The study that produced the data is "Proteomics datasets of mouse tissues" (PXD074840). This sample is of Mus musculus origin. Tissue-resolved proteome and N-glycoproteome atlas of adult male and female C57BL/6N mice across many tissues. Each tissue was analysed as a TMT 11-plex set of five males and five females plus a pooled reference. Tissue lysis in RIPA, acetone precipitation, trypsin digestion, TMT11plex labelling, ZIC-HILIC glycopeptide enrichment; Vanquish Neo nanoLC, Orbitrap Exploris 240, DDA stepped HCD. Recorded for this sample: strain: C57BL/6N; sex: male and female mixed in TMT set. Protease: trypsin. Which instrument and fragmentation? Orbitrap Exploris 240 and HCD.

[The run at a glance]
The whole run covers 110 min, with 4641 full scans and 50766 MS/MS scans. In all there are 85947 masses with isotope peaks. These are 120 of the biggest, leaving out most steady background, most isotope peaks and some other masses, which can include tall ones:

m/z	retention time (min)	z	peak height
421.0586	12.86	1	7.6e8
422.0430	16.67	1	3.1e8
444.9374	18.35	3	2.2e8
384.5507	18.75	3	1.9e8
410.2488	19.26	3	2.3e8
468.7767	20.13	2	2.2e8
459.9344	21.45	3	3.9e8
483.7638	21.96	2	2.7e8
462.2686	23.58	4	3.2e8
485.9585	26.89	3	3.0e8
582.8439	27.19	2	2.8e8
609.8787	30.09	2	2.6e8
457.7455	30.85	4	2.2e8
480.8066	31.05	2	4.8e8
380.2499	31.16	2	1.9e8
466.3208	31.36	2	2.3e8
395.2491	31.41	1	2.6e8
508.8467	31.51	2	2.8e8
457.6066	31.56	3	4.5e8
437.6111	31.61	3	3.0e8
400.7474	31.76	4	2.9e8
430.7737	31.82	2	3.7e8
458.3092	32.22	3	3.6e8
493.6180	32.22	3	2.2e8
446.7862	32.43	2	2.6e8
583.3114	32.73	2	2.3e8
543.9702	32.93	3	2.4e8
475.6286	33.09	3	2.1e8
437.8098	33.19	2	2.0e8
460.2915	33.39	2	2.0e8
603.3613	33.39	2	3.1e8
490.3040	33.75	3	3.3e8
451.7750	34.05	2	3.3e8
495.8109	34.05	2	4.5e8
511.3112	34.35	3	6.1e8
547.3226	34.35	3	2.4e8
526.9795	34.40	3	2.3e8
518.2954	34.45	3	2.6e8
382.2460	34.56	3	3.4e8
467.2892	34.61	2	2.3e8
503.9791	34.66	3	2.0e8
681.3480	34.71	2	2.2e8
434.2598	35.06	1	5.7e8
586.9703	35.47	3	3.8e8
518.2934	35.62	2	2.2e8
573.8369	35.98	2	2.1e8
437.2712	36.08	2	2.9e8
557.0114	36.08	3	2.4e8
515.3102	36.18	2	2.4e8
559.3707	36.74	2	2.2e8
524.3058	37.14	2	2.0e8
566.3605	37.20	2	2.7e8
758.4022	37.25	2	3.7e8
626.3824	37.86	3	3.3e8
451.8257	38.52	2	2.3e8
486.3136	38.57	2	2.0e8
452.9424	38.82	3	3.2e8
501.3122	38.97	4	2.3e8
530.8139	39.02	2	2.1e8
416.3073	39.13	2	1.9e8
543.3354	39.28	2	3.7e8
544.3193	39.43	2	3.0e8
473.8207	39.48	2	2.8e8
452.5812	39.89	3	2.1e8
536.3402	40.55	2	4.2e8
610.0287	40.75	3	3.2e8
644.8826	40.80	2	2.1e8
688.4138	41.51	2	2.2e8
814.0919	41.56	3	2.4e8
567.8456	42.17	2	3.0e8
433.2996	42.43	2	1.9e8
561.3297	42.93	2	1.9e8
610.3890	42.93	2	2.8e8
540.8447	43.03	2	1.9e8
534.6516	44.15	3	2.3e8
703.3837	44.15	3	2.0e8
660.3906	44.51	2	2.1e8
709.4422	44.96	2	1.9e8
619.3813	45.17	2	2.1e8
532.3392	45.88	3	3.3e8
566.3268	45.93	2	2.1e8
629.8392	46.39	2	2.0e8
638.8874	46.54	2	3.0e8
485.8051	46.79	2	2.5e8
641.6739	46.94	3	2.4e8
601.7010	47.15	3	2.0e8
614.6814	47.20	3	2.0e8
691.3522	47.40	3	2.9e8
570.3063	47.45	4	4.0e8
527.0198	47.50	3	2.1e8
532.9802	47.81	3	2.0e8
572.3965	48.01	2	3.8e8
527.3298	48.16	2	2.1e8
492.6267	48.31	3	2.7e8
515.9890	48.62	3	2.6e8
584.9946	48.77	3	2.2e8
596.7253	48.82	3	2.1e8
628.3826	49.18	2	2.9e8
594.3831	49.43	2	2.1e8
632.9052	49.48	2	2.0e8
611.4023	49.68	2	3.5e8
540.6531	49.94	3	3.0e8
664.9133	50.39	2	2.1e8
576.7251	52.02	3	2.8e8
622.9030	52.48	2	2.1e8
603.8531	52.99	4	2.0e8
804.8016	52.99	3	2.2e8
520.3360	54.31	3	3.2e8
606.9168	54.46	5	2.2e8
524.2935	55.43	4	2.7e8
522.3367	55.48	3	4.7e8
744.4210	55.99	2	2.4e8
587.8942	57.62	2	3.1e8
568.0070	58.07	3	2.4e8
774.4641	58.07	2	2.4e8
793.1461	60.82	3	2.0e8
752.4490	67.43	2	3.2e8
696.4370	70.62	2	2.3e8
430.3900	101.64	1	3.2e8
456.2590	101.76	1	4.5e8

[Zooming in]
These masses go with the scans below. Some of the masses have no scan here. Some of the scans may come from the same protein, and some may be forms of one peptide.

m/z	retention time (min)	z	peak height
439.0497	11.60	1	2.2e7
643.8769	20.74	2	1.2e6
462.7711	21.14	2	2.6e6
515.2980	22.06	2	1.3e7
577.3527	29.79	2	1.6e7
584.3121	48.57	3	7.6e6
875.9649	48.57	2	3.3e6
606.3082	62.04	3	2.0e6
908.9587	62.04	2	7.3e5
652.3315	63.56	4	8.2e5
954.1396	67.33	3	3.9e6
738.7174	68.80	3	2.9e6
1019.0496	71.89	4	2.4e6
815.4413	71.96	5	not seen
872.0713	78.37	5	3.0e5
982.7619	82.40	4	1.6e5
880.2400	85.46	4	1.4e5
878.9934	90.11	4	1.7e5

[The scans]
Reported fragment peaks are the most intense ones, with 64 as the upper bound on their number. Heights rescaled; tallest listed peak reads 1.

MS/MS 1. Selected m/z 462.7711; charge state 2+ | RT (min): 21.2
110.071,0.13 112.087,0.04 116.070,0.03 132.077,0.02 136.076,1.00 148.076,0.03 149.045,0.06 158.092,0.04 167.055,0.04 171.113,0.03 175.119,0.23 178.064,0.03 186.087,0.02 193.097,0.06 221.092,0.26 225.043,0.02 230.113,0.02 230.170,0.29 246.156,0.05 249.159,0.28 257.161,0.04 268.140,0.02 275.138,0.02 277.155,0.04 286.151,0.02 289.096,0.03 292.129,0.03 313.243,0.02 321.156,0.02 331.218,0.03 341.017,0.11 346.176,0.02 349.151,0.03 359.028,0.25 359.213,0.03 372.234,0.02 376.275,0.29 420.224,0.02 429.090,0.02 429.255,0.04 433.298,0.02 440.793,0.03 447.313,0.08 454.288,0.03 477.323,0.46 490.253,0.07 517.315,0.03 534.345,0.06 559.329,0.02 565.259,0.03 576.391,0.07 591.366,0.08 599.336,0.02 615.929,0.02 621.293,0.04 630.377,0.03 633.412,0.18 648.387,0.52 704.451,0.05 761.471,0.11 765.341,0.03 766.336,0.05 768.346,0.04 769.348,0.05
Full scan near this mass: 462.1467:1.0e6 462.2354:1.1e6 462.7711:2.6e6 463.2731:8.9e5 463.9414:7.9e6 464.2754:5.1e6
Sequence: YGAGVTK[+229.1629] (prob. 99%)
Peak assignments: 136.076 (Imm-Y); 477.323 (y2); 376.275 (y1); 230.170 (cleaved tag); 221.092 (b2); 633.412 (y4); 761.471 (y6); 576.391 (y3); 193.097 (a2); 704.451 (y5); 292.129 (b3); 349.151 (b4); 321.156 (a4); 186.087 (internal-GAG); 372.234 (y6-H2O²⁺)

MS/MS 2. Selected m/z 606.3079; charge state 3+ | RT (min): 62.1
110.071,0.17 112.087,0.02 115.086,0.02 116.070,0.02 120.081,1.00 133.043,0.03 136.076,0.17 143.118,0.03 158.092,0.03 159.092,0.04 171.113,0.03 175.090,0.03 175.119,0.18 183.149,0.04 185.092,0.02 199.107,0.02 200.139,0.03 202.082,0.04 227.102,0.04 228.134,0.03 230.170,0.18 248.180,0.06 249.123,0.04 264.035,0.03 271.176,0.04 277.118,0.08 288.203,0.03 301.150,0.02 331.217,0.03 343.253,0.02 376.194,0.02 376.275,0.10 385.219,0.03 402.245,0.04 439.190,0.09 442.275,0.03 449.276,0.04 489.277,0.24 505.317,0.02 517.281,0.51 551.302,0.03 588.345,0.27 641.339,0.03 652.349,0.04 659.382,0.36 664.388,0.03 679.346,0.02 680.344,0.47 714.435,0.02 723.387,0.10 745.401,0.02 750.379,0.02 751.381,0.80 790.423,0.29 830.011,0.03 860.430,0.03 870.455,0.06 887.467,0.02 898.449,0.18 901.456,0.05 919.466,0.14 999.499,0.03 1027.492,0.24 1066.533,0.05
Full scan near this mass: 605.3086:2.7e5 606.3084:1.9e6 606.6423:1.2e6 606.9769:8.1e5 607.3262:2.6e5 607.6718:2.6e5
Sequence: [+229.1629]-TADYAFEMAVSNIR (prob. 99%)
Peak assignments: 120.081 (Imm-F); 751.381 (b5); 517.281 (b3); 680.344 (b4); 659.382 (y6); 790.423 (y7); 588.345 (y5); 489.277 (y4); 1027.492 (b7); 175.119 (y1); 230.170 (cleaved tag); 898.449 (b6); 136.076 (Imm-Y); 919.466 (y8); 723.387 (a5); 277.118 (internal-FE); 870.455 (a6); 901.456 (y8-H2O); 1066.533 (y9); 652.349 (a4); 271.176 (y2-NH3); 402.245 (y3); 249.123 (internal-FE-CO); 202.082 (internal-SN); 331.217 (b1); 171.113 (internal-AV); 143.118 (internal-AV-CO); 158.092 (y1-NH3); 999.499 (a7); 200.139 (internal-NI-CO); 385.219 (y3-NH3); 288.203 (y2); 228.134 (internal-NI); 301.150 (internal-VSN); 112.087 (Imm-R-NH3)

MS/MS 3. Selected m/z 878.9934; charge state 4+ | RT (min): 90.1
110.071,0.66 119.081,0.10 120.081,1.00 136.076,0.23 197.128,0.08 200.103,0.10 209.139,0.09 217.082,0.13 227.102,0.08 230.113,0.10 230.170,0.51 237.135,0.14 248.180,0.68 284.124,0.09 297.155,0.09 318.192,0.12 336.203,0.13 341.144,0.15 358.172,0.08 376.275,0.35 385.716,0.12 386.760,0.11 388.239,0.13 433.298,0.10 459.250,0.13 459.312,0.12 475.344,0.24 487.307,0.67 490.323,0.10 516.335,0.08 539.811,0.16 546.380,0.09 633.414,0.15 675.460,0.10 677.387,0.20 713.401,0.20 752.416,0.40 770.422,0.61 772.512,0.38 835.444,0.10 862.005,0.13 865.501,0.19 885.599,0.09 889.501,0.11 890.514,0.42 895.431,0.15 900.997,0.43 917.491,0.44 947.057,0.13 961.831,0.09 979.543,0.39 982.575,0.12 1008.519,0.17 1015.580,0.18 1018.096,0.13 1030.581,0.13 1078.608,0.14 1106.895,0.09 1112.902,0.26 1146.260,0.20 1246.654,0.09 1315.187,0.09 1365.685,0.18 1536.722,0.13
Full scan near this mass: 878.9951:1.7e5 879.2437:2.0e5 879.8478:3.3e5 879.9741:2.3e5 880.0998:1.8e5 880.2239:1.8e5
Sequence: [+229.1629]-FLFDLNVDDGLAALGYSK[+229.1629]DDIPSLVK[+229.1629] (prob. 99%)
Peak assignments: 120.081 (Imm-F); 230.170 (cleaved tag); 890.514 (y12²⁺); 752.416 (b4); 979.543 (b6); 772.512 (y5); 376.275 (y1); 475.344 (y2); 136.076 (Imm-Y); 865.501 (b5); 1365.685 (b10); 1078.608 (b7); 1018.096 (y15²⁺); 862.005 (y11²⁺); 947.057 (y13²⁺); 982.575 (y14²⁺); 386.760 (y5²⁺); 490.323 (b2); 675.460 (y4); 885.599 (y6)

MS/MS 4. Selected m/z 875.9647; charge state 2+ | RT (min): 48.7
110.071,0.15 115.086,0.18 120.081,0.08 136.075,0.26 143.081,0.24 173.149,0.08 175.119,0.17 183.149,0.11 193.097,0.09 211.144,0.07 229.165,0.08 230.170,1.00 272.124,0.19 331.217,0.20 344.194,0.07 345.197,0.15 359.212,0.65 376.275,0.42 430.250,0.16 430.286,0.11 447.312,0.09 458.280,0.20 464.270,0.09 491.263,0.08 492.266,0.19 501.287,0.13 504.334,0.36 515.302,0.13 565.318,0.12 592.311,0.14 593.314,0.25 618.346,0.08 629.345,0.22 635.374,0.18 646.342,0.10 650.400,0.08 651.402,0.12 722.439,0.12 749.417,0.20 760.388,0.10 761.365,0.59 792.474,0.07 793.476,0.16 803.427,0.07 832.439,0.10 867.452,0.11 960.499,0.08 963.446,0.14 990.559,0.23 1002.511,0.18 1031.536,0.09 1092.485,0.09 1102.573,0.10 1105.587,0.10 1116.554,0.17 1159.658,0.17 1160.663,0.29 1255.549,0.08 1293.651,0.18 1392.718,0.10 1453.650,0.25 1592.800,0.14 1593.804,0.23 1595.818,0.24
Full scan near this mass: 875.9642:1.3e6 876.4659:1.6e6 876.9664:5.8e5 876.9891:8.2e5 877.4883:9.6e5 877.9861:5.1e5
Sequence: [+229.1629]-EVGMDLQNMGAK[+229.1629] (prob. 99%)
Peak assignments: 230.170 (cleaved tag); 359.212 (b1); 761.365 (b5); 376.275 (y1); 504.334 (y3); 990.559 (y7); 331.217 (a1); 749.417 (y5); 458.280 (b2); 635.374 (y4); 1293.651 (y10); 1002.511 (b7); 1116.554 (b8); 515.302 (b3); 867.452 (precursor-NH3²⁺); 430.286 (a2); 646.342 (b4); 1392.718 (y11); 1105.587 (y8); 447.312 (y2); 618.346 (y4-NH3)

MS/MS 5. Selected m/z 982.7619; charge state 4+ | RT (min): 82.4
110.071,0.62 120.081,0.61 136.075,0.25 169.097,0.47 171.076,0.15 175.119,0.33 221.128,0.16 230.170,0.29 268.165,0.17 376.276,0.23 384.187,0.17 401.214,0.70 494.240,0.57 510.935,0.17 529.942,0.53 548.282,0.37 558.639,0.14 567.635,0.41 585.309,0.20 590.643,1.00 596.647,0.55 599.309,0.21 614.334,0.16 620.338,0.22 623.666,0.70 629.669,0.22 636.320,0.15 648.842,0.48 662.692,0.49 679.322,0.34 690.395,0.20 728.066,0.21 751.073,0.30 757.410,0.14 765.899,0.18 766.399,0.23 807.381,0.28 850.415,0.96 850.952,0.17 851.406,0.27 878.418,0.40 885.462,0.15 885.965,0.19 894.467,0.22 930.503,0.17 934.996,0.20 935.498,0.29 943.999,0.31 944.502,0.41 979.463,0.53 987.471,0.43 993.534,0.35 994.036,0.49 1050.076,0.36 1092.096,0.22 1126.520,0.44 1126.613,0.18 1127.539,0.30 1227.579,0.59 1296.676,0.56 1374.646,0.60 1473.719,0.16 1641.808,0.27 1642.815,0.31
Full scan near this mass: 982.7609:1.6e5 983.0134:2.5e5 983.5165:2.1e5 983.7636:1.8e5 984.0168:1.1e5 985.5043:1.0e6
Sequence: [+229.1629]-EYNVDHPLVPHGLSVVLTSPAVFTFTAQMFPER (prob. 99%)
Peak assignments: 850.415 (b5); 401.214 (y3); 110.071 (Imm-H); 120.081 (Imm-F); 1374.646 (y11); 1227.579 (y10); 494.240 (b6²⁺); 1296.676 (b9); 596.647 (b14³⁺); 529.942 (b12³⁺); 979.463 (y8); 662.692 (b16³⁺); 994.036 (b16²⁺+i); 648.842 (b9²⁺); 169.097 (internal-PA); 987.471 (b6); 944.502 (b15²⁺+i); 567.635 (b13³⁺); 878.418 (y7); 548.282 (y4); 1050.076 (b17²⁺); 993.534 (b16²⁺); 679.322 (y5); 175.119 (y1); 943.999 (b15²⁺); 1642.815 (y14+i); 230.170 (cleaved tag); 935.498 (b15-H2O²⁺+i); 807.381 (y6); 1641.808 (y14); 136.075 (Imm-Y); 766.399 (b11²⁺+i); 629.669 (b15³⁺); 1092.096 (b18-NH3²⁺); 894.467 (b14²⁺); 599.309 (b8²⁺); 934.996 (b15-H2O²⁺); 885.965 (b14-H2O²⁺+i); 765.899 (b11²⁺); 384.187 (y3-NH3); 850.952 (b13²⁺); 268.165 (internal-PAV); 510.935 (b11³⁺); 1473.719 (y12); 636.320 (b3); 885.462 (b14-H2O²⁺)

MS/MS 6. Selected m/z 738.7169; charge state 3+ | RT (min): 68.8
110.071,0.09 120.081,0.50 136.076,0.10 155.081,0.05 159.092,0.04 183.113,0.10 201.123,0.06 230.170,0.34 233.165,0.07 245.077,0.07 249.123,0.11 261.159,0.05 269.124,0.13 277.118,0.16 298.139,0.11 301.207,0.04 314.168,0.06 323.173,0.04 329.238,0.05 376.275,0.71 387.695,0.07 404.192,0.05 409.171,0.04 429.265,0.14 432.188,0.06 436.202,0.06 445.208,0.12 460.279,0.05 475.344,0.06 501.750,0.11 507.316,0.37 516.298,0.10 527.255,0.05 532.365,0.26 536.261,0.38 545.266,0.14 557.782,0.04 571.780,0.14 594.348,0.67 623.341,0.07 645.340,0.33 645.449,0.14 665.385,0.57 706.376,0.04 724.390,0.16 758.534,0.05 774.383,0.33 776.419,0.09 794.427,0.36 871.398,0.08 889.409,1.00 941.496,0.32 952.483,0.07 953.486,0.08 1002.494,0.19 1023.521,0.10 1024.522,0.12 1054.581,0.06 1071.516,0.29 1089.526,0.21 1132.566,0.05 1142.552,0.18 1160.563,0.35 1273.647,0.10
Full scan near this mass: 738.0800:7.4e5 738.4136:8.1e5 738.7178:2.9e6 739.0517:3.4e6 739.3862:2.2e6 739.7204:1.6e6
Sequence: [+229.1629]-AQSEEDLSALFEASMK[+229.1629] (prob. 99%)
Peak assignments: 889.409 (b6); 376.275 (y1); 594.348 (y3); 665.385 (y4); 120.081 (Imm-F); 507.316 (y2); 794.427 (y5); 1160.563 (b9); 230.170 (cleaved tag); 774.383 (b5); 645.340 (b4); 941.496 (y6); 1071.516 (b8-H2O); 1089.526 (b8); 1002.494 (b7); 1142.552 (b9-H2O); 277.118 (internal-FE); 429.265 (b2); 249.123 (internal-FE-CO); 516.298 (b3); 183.113 (internal-LS-H2O); 1273.647 (b10); 776.419 (y5-H2O); 871.398 (b6-H2O); 233.165 (internal-LF-CO); 245.077 (internal-ED); 1054.581 (y7); 201.123 (internal-LS); 261.159 (internal-LF); 1132.566 (a9); 301.207 (b1)
Probably mixed in: [+229.1629]-VMYTPMAPGNYLIGVK[+229.1629] (3+), giving 460.279 (b2); 475.344 (y2); 532.365 (y3); 623.341 (b3); 645.449 (y4); 724.390 (b4); 758.534 (y5); 952.483 (b6); 1023.521 (b7)

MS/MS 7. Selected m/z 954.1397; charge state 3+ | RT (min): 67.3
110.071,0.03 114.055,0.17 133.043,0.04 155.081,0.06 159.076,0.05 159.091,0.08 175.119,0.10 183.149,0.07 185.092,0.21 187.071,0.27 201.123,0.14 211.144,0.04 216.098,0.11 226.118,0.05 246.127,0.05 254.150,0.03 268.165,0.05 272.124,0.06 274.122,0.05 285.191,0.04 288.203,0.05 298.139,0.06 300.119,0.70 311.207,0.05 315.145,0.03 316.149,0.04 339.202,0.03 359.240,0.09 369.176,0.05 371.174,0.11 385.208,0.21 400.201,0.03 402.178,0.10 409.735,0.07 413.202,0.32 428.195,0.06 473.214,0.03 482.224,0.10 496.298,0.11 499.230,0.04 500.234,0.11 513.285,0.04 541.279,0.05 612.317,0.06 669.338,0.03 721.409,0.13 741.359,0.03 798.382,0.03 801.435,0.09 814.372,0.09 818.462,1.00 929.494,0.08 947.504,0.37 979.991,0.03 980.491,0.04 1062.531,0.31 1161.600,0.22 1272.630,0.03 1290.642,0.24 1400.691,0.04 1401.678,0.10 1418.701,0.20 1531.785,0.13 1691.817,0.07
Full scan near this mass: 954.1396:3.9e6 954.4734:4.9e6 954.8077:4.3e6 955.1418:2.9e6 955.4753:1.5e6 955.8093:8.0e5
Sequence: unassigned

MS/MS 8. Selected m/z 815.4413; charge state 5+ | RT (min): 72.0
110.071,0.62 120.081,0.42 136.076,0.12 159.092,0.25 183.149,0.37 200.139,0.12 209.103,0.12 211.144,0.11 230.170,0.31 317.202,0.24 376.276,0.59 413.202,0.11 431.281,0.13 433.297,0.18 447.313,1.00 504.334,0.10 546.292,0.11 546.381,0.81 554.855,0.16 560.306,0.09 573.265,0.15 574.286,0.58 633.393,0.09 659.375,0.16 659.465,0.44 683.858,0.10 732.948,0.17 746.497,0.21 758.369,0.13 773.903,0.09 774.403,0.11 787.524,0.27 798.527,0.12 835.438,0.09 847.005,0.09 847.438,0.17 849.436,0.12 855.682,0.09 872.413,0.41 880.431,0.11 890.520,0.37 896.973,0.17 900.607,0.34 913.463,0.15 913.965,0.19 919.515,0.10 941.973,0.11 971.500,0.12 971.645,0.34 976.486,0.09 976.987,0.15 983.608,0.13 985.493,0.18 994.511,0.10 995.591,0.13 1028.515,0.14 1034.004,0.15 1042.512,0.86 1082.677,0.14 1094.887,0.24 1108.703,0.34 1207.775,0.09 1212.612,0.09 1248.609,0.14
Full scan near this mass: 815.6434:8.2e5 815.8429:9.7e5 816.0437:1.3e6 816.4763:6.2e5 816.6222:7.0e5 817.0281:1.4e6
Sequence: [+229.1629]-SPC[+57.0215]PSNPIQRPAYQGSNPISDIWAVHALQIVAK[+229.1629] (prob. 99%)
Peak assignments: 447.313 (y2); 1042.512 (b17²⁺); 546.381 (y3); 110.071 (Imm-H); 376.276 (y1); 574.286 (b3); 659.465 (y4); 872.413 (b6); 183.149 (internal-PI-CO); 890.520 (y14²⁺); 971.645 (y7); 1108.703 (y8); 900.607 (y6); 230.170 (cleaved tag); 787.524 (y5); 159.092 (Imm-W); 317.202 (b1); 913.965 (b14²⁺+i); 985.493 (b16²⁺); 732.948 (y11²⁺); 554.855 (y8²⁺); 976.987 (b16-H2O²⁺+i); 913.463 (b14²⁺); 1034.004 (b17-NH3²⁺); 1248.609 (b21²⁺); 758.369 (b5); 995.591 (y16²⁺); 849.436 (b13²⁺); 209.103 (internal-HA); 136.076 (Imm-Y); 546.292 (a3); 941.973 (b15²⁺); 211.144 (internal-PI); 413.202 (internal-PISD); 683.858 (b10²⁺); 976.486 (b16-H2O²⁺); 1207.775 (y9); 847.005 (y13²⁺)

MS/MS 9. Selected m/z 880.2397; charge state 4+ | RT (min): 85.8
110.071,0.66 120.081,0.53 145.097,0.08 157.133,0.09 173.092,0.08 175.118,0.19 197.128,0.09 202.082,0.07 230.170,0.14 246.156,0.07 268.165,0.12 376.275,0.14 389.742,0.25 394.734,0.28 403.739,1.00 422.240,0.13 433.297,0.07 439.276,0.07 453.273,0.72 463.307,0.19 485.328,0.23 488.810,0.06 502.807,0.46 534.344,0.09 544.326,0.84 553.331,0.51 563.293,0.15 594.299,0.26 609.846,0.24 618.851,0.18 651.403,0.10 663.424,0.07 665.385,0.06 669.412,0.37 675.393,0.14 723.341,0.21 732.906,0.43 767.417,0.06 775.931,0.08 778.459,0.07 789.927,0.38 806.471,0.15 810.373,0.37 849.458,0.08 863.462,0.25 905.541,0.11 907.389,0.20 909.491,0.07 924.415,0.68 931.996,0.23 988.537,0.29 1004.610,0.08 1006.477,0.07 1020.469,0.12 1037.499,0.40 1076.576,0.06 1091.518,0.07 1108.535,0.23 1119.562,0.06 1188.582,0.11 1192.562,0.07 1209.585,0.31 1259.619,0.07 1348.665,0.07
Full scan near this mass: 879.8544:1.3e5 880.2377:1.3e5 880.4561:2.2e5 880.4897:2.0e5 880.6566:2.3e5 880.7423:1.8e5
Sequence: [+229.1629]-NVC[+57.0215]LMTDK[+229.1629]NLSQLPPVQIVMDSLSK[+229.1629] (prob. 90%)
Peak assignments: 988.537 (b13²⁺); 931.996 (b12²⁺); 463.307 (y2); 376.275 (y1); 230.170 (cleaved tag); 909.491 (y6); 663.424 (y4); 1076.576 (b15-H2O²⁺)
Probably mixed in: [+229.1629]-AALPSHVVTMLDNFPTNLHPMSQLSAAITALNSESNFAR (5+), giving 175.118 (y1); 246.156 (y2); 485.328 (b3); 594.299 (y5); 669.412 (b5); 723.341 (y6); 806.471 (b6); 810.373 (y7); 905.541 (b7); 924.415 (y8); 1004.610 (b8); 1037.499 (y9); 1108.535 (y10); 1209.585 (y11)

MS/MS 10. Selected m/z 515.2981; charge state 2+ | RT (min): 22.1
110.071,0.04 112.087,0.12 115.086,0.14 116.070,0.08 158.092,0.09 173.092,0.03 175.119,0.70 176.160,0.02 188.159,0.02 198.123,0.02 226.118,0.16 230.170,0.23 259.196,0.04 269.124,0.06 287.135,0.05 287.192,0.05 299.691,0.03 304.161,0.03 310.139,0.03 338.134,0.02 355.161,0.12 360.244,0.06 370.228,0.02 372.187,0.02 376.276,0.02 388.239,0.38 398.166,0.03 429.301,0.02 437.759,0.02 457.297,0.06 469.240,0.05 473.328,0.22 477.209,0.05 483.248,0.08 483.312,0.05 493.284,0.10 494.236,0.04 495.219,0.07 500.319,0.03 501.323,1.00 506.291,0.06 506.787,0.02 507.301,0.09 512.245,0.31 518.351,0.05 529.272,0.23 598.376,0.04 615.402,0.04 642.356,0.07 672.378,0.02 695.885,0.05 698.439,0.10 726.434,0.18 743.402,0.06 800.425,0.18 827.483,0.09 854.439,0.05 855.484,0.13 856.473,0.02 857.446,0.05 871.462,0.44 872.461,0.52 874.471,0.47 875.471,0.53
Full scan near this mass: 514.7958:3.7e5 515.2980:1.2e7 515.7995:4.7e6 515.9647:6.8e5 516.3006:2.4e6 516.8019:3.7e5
Sequence: [+229.1629]-GTLPQER (prob. 99%)
Peak assignments: 501.323 (b3); 175.119 (y1); 388.239 (b2); 512.245 (y4-NH3); 529.272 (y4); 230.170 (cleaved tag); 473.328 (a3); 726.434 (b5); 226.118 (internal-PQ); 855.484 (b6); 355.161 (internal-PQE); 112.087 (Imm-R-NH3); 698.439 (a5); 158.092 (y1-NH3); 827.483 (a6); 642.356 (y5); 360.244 (a2); 506.291 (precursor-H2O²⁺); 743.402 (y6); 287.135 (y2-NH3); 287.192 (b1); 483.312 (b3-H2O); 598.376 (b4); 259.196 (a1); 304.161 (y2); 198.123 (internal-PQ-CO); 370.228 (b2-H2O); 506.787 (precursor-NH3²⁺)

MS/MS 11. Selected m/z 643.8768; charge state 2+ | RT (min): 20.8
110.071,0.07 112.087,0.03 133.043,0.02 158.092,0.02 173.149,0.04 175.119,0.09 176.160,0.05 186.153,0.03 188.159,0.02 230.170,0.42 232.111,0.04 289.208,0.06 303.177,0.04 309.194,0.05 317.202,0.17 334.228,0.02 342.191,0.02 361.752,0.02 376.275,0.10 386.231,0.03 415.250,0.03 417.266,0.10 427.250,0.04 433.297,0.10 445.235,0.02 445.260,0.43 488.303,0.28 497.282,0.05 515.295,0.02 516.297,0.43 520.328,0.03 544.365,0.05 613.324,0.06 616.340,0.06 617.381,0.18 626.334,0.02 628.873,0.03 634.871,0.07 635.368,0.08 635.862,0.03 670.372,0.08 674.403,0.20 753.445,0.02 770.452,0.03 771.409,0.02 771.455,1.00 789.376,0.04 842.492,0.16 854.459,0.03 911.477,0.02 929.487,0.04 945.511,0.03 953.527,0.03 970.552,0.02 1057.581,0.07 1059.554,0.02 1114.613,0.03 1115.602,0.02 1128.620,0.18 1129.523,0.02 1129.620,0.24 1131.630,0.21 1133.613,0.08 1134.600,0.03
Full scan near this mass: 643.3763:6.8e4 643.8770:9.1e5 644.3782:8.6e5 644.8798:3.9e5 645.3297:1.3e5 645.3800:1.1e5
Sequence: [+229.1629]-SQAPGPSGK[+229.1629] (prob. 99%)
Peak assignments: 771.455 (y6); 445.260 (b2); 516.297 (b3); 230.170 (cleaved tag); 488.303 (a3); 674.403 (y5); 617.381 (y4); 317.202 (b1); 842.492 (y7); 376.275 (y1); 433.297 (y2); 417.266 (a2); 670.372 (b5); 635.368 (precursor-NH3²⁺); 634.871 (precursor-H2O²⁺); 289.208 (a1); 309.194 (y4²⁺); 427.250 (b2-H2O); 953.527 (y8-NH3); 386.231 (y6²⁺); 520.328 (y3); 854.459 (b7); 911.477 (b8); 970.552 (y8); 753.445 (y6-H2O)

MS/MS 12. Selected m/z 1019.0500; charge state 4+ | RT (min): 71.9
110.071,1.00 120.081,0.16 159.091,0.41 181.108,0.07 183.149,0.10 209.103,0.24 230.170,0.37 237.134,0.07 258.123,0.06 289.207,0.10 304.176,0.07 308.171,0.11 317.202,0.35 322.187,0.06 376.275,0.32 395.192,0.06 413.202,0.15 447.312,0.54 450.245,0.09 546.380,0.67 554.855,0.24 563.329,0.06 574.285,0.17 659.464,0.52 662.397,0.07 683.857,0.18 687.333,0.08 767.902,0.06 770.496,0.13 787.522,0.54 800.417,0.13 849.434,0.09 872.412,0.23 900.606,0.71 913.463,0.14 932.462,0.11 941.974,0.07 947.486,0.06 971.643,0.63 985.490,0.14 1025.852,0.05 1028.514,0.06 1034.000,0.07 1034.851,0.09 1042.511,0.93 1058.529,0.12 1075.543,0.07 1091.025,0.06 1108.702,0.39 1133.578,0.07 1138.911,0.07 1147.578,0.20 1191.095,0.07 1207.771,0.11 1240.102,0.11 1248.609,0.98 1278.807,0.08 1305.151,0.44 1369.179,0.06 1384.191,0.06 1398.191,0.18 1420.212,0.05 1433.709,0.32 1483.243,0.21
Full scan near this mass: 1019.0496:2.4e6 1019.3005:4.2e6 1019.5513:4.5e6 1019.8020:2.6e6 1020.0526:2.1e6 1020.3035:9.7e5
The same neutral mass as scan 8, at another charge and at about the same time. Recurring here: that scan's y3, y4, y5, y6, y7, y8, y8²⁺ and y9.
Sequence: [+229.1629]-SPC[+57.0215]PSNPIQRPAYQGSNPISDIWAVHALQIVAK[+229.1629] (prob. 99%)
Peak assignments: 110.071 (Imm-H); 1248.609 (b21²⁺); 1042.511 (b17²⁺); 900.606 (y6); 546.380 (y3); 971.643 (y7); 447.312 (y2); 787.522 (y5); 659.464 (y4); 1305.151 (b22²⁺); 159.091 (Imm-W); 1108.702 (y8); 230.170 (cleaved tag); 317.202 (b1); 376.275 (y1); 1433.709 (b24²⁺); 554.855 (y8²⁺); 209.103 (internal-HA); 872.412 (b6); 1483.243 (b25²⁺); 1147.578 (b19²⁺); 683.857 (b10²⁺); 1398.191 (b23²⁺); 574.285 (b3); 413.202 (internal-PISD); 913.463 (b14²⁺); 985.490 (b16²⁺); 770.496 (y5-NH3); 1058.529 (b27³⁺); 1240.102 (b21-NH3²⁺); 1207.771 (y9); 308.171 (internal-AVH); 289.207 (a1); 1034.851 (b26³⁺); 450.245 (internal-HALQ); 849.434 (b13²⁺); 1278.807 (y10); 941.974 (b15²⁺); 181.108 (internal-HA-CO); 1138.911 (b29³⁺); 237.134 (internal-VH); 1191.095 (b20²⁺); 1034.000 (b17-NH3²⁺); 322.187 (internal-HAL); 767.902 (b12²⁺); 258.123 (internal-WA)

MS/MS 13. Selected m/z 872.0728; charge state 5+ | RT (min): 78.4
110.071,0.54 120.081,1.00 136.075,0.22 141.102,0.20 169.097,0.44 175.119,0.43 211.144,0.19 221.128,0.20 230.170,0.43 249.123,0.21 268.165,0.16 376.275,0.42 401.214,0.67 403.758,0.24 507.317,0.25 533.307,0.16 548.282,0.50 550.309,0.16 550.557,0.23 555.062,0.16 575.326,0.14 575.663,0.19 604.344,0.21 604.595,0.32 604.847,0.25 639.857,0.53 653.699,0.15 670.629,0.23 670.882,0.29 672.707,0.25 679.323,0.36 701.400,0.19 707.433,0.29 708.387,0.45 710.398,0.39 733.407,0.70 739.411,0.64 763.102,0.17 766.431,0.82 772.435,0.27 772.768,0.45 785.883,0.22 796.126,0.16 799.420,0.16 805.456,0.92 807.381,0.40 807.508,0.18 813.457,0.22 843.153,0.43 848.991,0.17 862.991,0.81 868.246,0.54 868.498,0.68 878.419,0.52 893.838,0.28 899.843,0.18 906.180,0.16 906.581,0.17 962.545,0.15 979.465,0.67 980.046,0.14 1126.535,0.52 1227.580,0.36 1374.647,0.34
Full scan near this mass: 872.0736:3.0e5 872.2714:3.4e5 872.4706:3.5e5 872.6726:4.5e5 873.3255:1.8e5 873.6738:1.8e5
Relative to scan 5, the neutral mass is about 428.31 Da heavier. Recurring here: that scan's y3, y4, y5, y6, y7, y8, y10 and y11. Shifted by that mass, divided by the ion's charge: scan 5's b6²⁺ to 708.387 (b8²⁺ here), b8²⁺ to 813.457 (b10²⁺ here), b9²⁺ to 862.991 (b11²⁺ here), b11²⁺ to 980.046 (b13²⁺ here), b11³⁺ to 653.699 (b13³⁺ here).
Sequence: [+229.1629]-AK[+229.1629]EYNVDHPLVPHGLSVVLTSPAVFTFTAQMFPER (prob. 99%)
Peak assignments: 120.081 (Imm-F); 805.456 (b18³⁺); 862.991 (b11²⁺); 401.214 (y3); 979.465 (y8); 739.411 (b16³⁺); 110.071 (Imm-H); 639.857 (b7²⁺); 878.419 (y7); 1126.535 (y9); 548.282 (y4); 708.387 (b8²⁺); 772.768 (b17³⁺+i); 169.097 (internal-PA); 843.153 (b19³⁺); 230.170 (cleaved tag); 175.119 (y1); 807.381 (y6); 710.398 (b15³⁺); 679.323 (y5); 1227.580 (y10); 1374.647 (y11); 772.435 (b17³⁺); 672.707 (b14³⁺); 136.075 (Imm-Y); 813.457 (b10²⁺); 249.123 (internal-FT); 221.128 (internal-FT-CO); 141.102 (internal-PA-CO); 211.144 (internal-PL); 575.663 (b11³⁺); 268.165 (internal-PAV); 653.699 (b13³⁺); 980.046 (b13²⁺)

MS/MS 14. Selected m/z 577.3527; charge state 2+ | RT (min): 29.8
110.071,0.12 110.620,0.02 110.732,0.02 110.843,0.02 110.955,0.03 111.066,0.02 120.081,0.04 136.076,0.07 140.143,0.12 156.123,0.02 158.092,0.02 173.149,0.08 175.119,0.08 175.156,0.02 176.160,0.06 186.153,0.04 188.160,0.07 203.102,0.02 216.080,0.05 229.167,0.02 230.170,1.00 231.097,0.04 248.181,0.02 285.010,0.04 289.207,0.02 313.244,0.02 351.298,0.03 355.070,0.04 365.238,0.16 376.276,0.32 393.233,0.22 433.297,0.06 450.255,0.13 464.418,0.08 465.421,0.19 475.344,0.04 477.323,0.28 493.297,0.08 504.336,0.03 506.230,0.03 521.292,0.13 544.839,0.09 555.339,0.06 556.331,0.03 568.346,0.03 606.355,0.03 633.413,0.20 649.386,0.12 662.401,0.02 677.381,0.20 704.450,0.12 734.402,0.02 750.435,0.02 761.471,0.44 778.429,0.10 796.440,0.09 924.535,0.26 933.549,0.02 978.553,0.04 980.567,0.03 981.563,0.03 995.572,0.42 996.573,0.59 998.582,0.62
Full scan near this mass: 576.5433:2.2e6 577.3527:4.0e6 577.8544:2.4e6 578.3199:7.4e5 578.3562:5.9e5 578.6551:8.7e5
Compared with scan 1, this peptide measures about 229.16 Da heavier. Shared peaks include scan 1's y1, y2, y4, y5 and y6. Moved by the same mass: scan 1's b2 to 450.255, b3 to 521.292.
Sequence: [+229.1629]-YGAGVTK[+229.1629] (prob. 98%)
Peak assignments: 230.170 (cleaved tag); 761.471 (y6); 376.276 (y1); 477.323 (y2); 393.233 (b1); 677.381 (b5); 633.413 (y4); 365.238 (a1); 521.292 (b3); 450.255 (b2); 649.386 (a5); 704.450 (y5); 778.429 (b6); 493.297 (a3); 136.076 (Imm-Y); 568.346 (precursor-H2O²⁺); 750.435 (a6)

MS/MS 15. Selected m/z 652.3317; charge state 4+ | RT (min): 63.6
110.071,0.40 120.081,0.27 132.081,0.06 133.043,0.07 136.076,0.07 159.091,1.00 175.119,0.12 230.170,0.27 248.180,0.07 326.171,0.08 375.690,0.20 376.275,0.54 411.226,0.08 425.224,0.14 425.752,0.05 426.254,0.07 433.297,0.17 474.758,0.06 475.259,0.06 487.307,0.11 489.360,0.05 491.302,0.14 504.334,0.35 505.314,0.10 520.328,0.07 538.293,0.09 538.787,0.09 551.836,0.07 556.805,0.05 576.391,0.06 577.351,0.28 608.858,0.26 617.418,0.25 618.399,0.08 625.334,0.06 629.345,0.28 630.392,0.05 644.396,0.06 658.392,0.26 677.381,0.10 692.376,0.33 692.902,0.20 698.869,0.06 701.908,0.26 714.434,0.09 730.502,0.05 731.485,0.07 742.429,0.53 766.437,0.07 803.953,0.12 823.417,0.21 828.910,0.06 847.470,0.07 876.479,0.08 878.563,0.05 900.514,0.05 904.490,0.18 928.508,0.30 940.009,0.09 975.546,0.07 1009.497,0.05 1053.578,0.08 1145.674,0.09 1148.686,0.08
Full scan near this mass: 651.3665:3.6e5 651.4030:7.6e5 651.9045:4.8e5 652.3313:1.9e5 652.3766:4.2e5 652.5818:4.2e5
Sequence: [+229.1629]-AQFTAQVHHFMELC[+57.0215]WDK[+229.1629] (prob. 99%)
Peak assignments: 159.091 (Imm-W); 376.275 (y1); 110.071 (Imm-H); 230.170 (cleaved tag); 120.081 (Imm-F); 491.302 (y2); 677.381 (b4); 876.479 (b6); 975.546 (b7); 133.043 (Imm-C(cam)); 625.334 (b9²⁺); 698.869 (b10²⁺); 828.910 (b12²⁺); 556.805 (b8²⁺)

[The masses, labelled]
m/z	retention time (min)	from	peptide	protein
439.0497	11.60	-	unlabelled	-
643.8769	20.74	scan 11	[+229.1629]-SQAPGPSGK[+229.1629]	Adhfe1
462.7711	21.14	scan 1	YGAGVTK[+229.1629]	Adhfe1
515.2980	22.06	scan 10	[+229.1629]-GTLPQER	Adhfe1
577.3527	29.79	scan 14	[+229.1629]-YGAGVTK[+229.1629]	Adhfe1
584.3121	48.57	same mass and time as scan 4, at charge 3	[+229.1629]-EVGMDLQNMGAK[+229.1629]	Adhfe1
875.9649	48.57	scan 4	[+229.1629]-EVGMDLQNMGAK[+229.1629]	Adhfe1
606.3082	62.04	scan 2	[+229.1629]-TADYAFEMAVSNIR	Adhfe1
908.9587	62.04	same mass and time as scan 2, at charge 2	[+229.1629]-TADYAFEMAVSNIR	Adhfe1
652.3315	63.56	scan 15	[+229.1629]-AQFTAQVHHFMELC[+57.0215]WDK[+229.1629]	Timm8b
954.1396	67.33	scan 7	unlabelled	-
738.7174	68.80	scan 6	[+229.1629]-AQSEEDLSALFEASMK[+229.1629]	Adhfe1
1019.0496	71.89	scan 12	[+229.1629]-SPC[+57.0215]PSNPIQRPAYQGSNPISDIWAVHALQIVAK[+229.1629]	Adhfe1
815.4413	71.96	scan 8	[+229.1629]-SPC[+57.0215]PSNPIQRPAYQGSNPISDIWAVHALQIVAK[+229.1629]	Adhfe1
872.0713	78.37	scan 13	[+229.1629]-AK[+229.1629]EYNVDHPLVPHGLSVVLTSPAVFTFTAQMFPER	Adhfe1
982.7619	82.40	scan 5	[+229.1629]-EYNVDHPLVPHGLSVVLTSPAVFTFTAQMFPER	Adhfe1
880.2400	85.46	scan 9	[+229.1629]-NVC[+57.0215]LMTDK[+229.1629]NLSQLPPVQIVMDSLSK[+229.1629]	Adhfe1
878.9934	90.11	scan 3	[+229.1629]-FLFDLNVDDGLAALGYSK[+229.1629]DDIPSLVK[+229.1629]	Adhfe1

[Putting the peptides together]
- Scans 1, 2, 3, 4, 5, 6, 8, 9, 10, 11, 12, 13 and 14: 11 peptides of Hydroxyacid-oxoacid transhydrogenase, mitochondrial (Adhfe1, Q8R0N6). These scans cover residues 31-97, 258-290, 343-377, 408-440 and 448-463 of its 465 residues.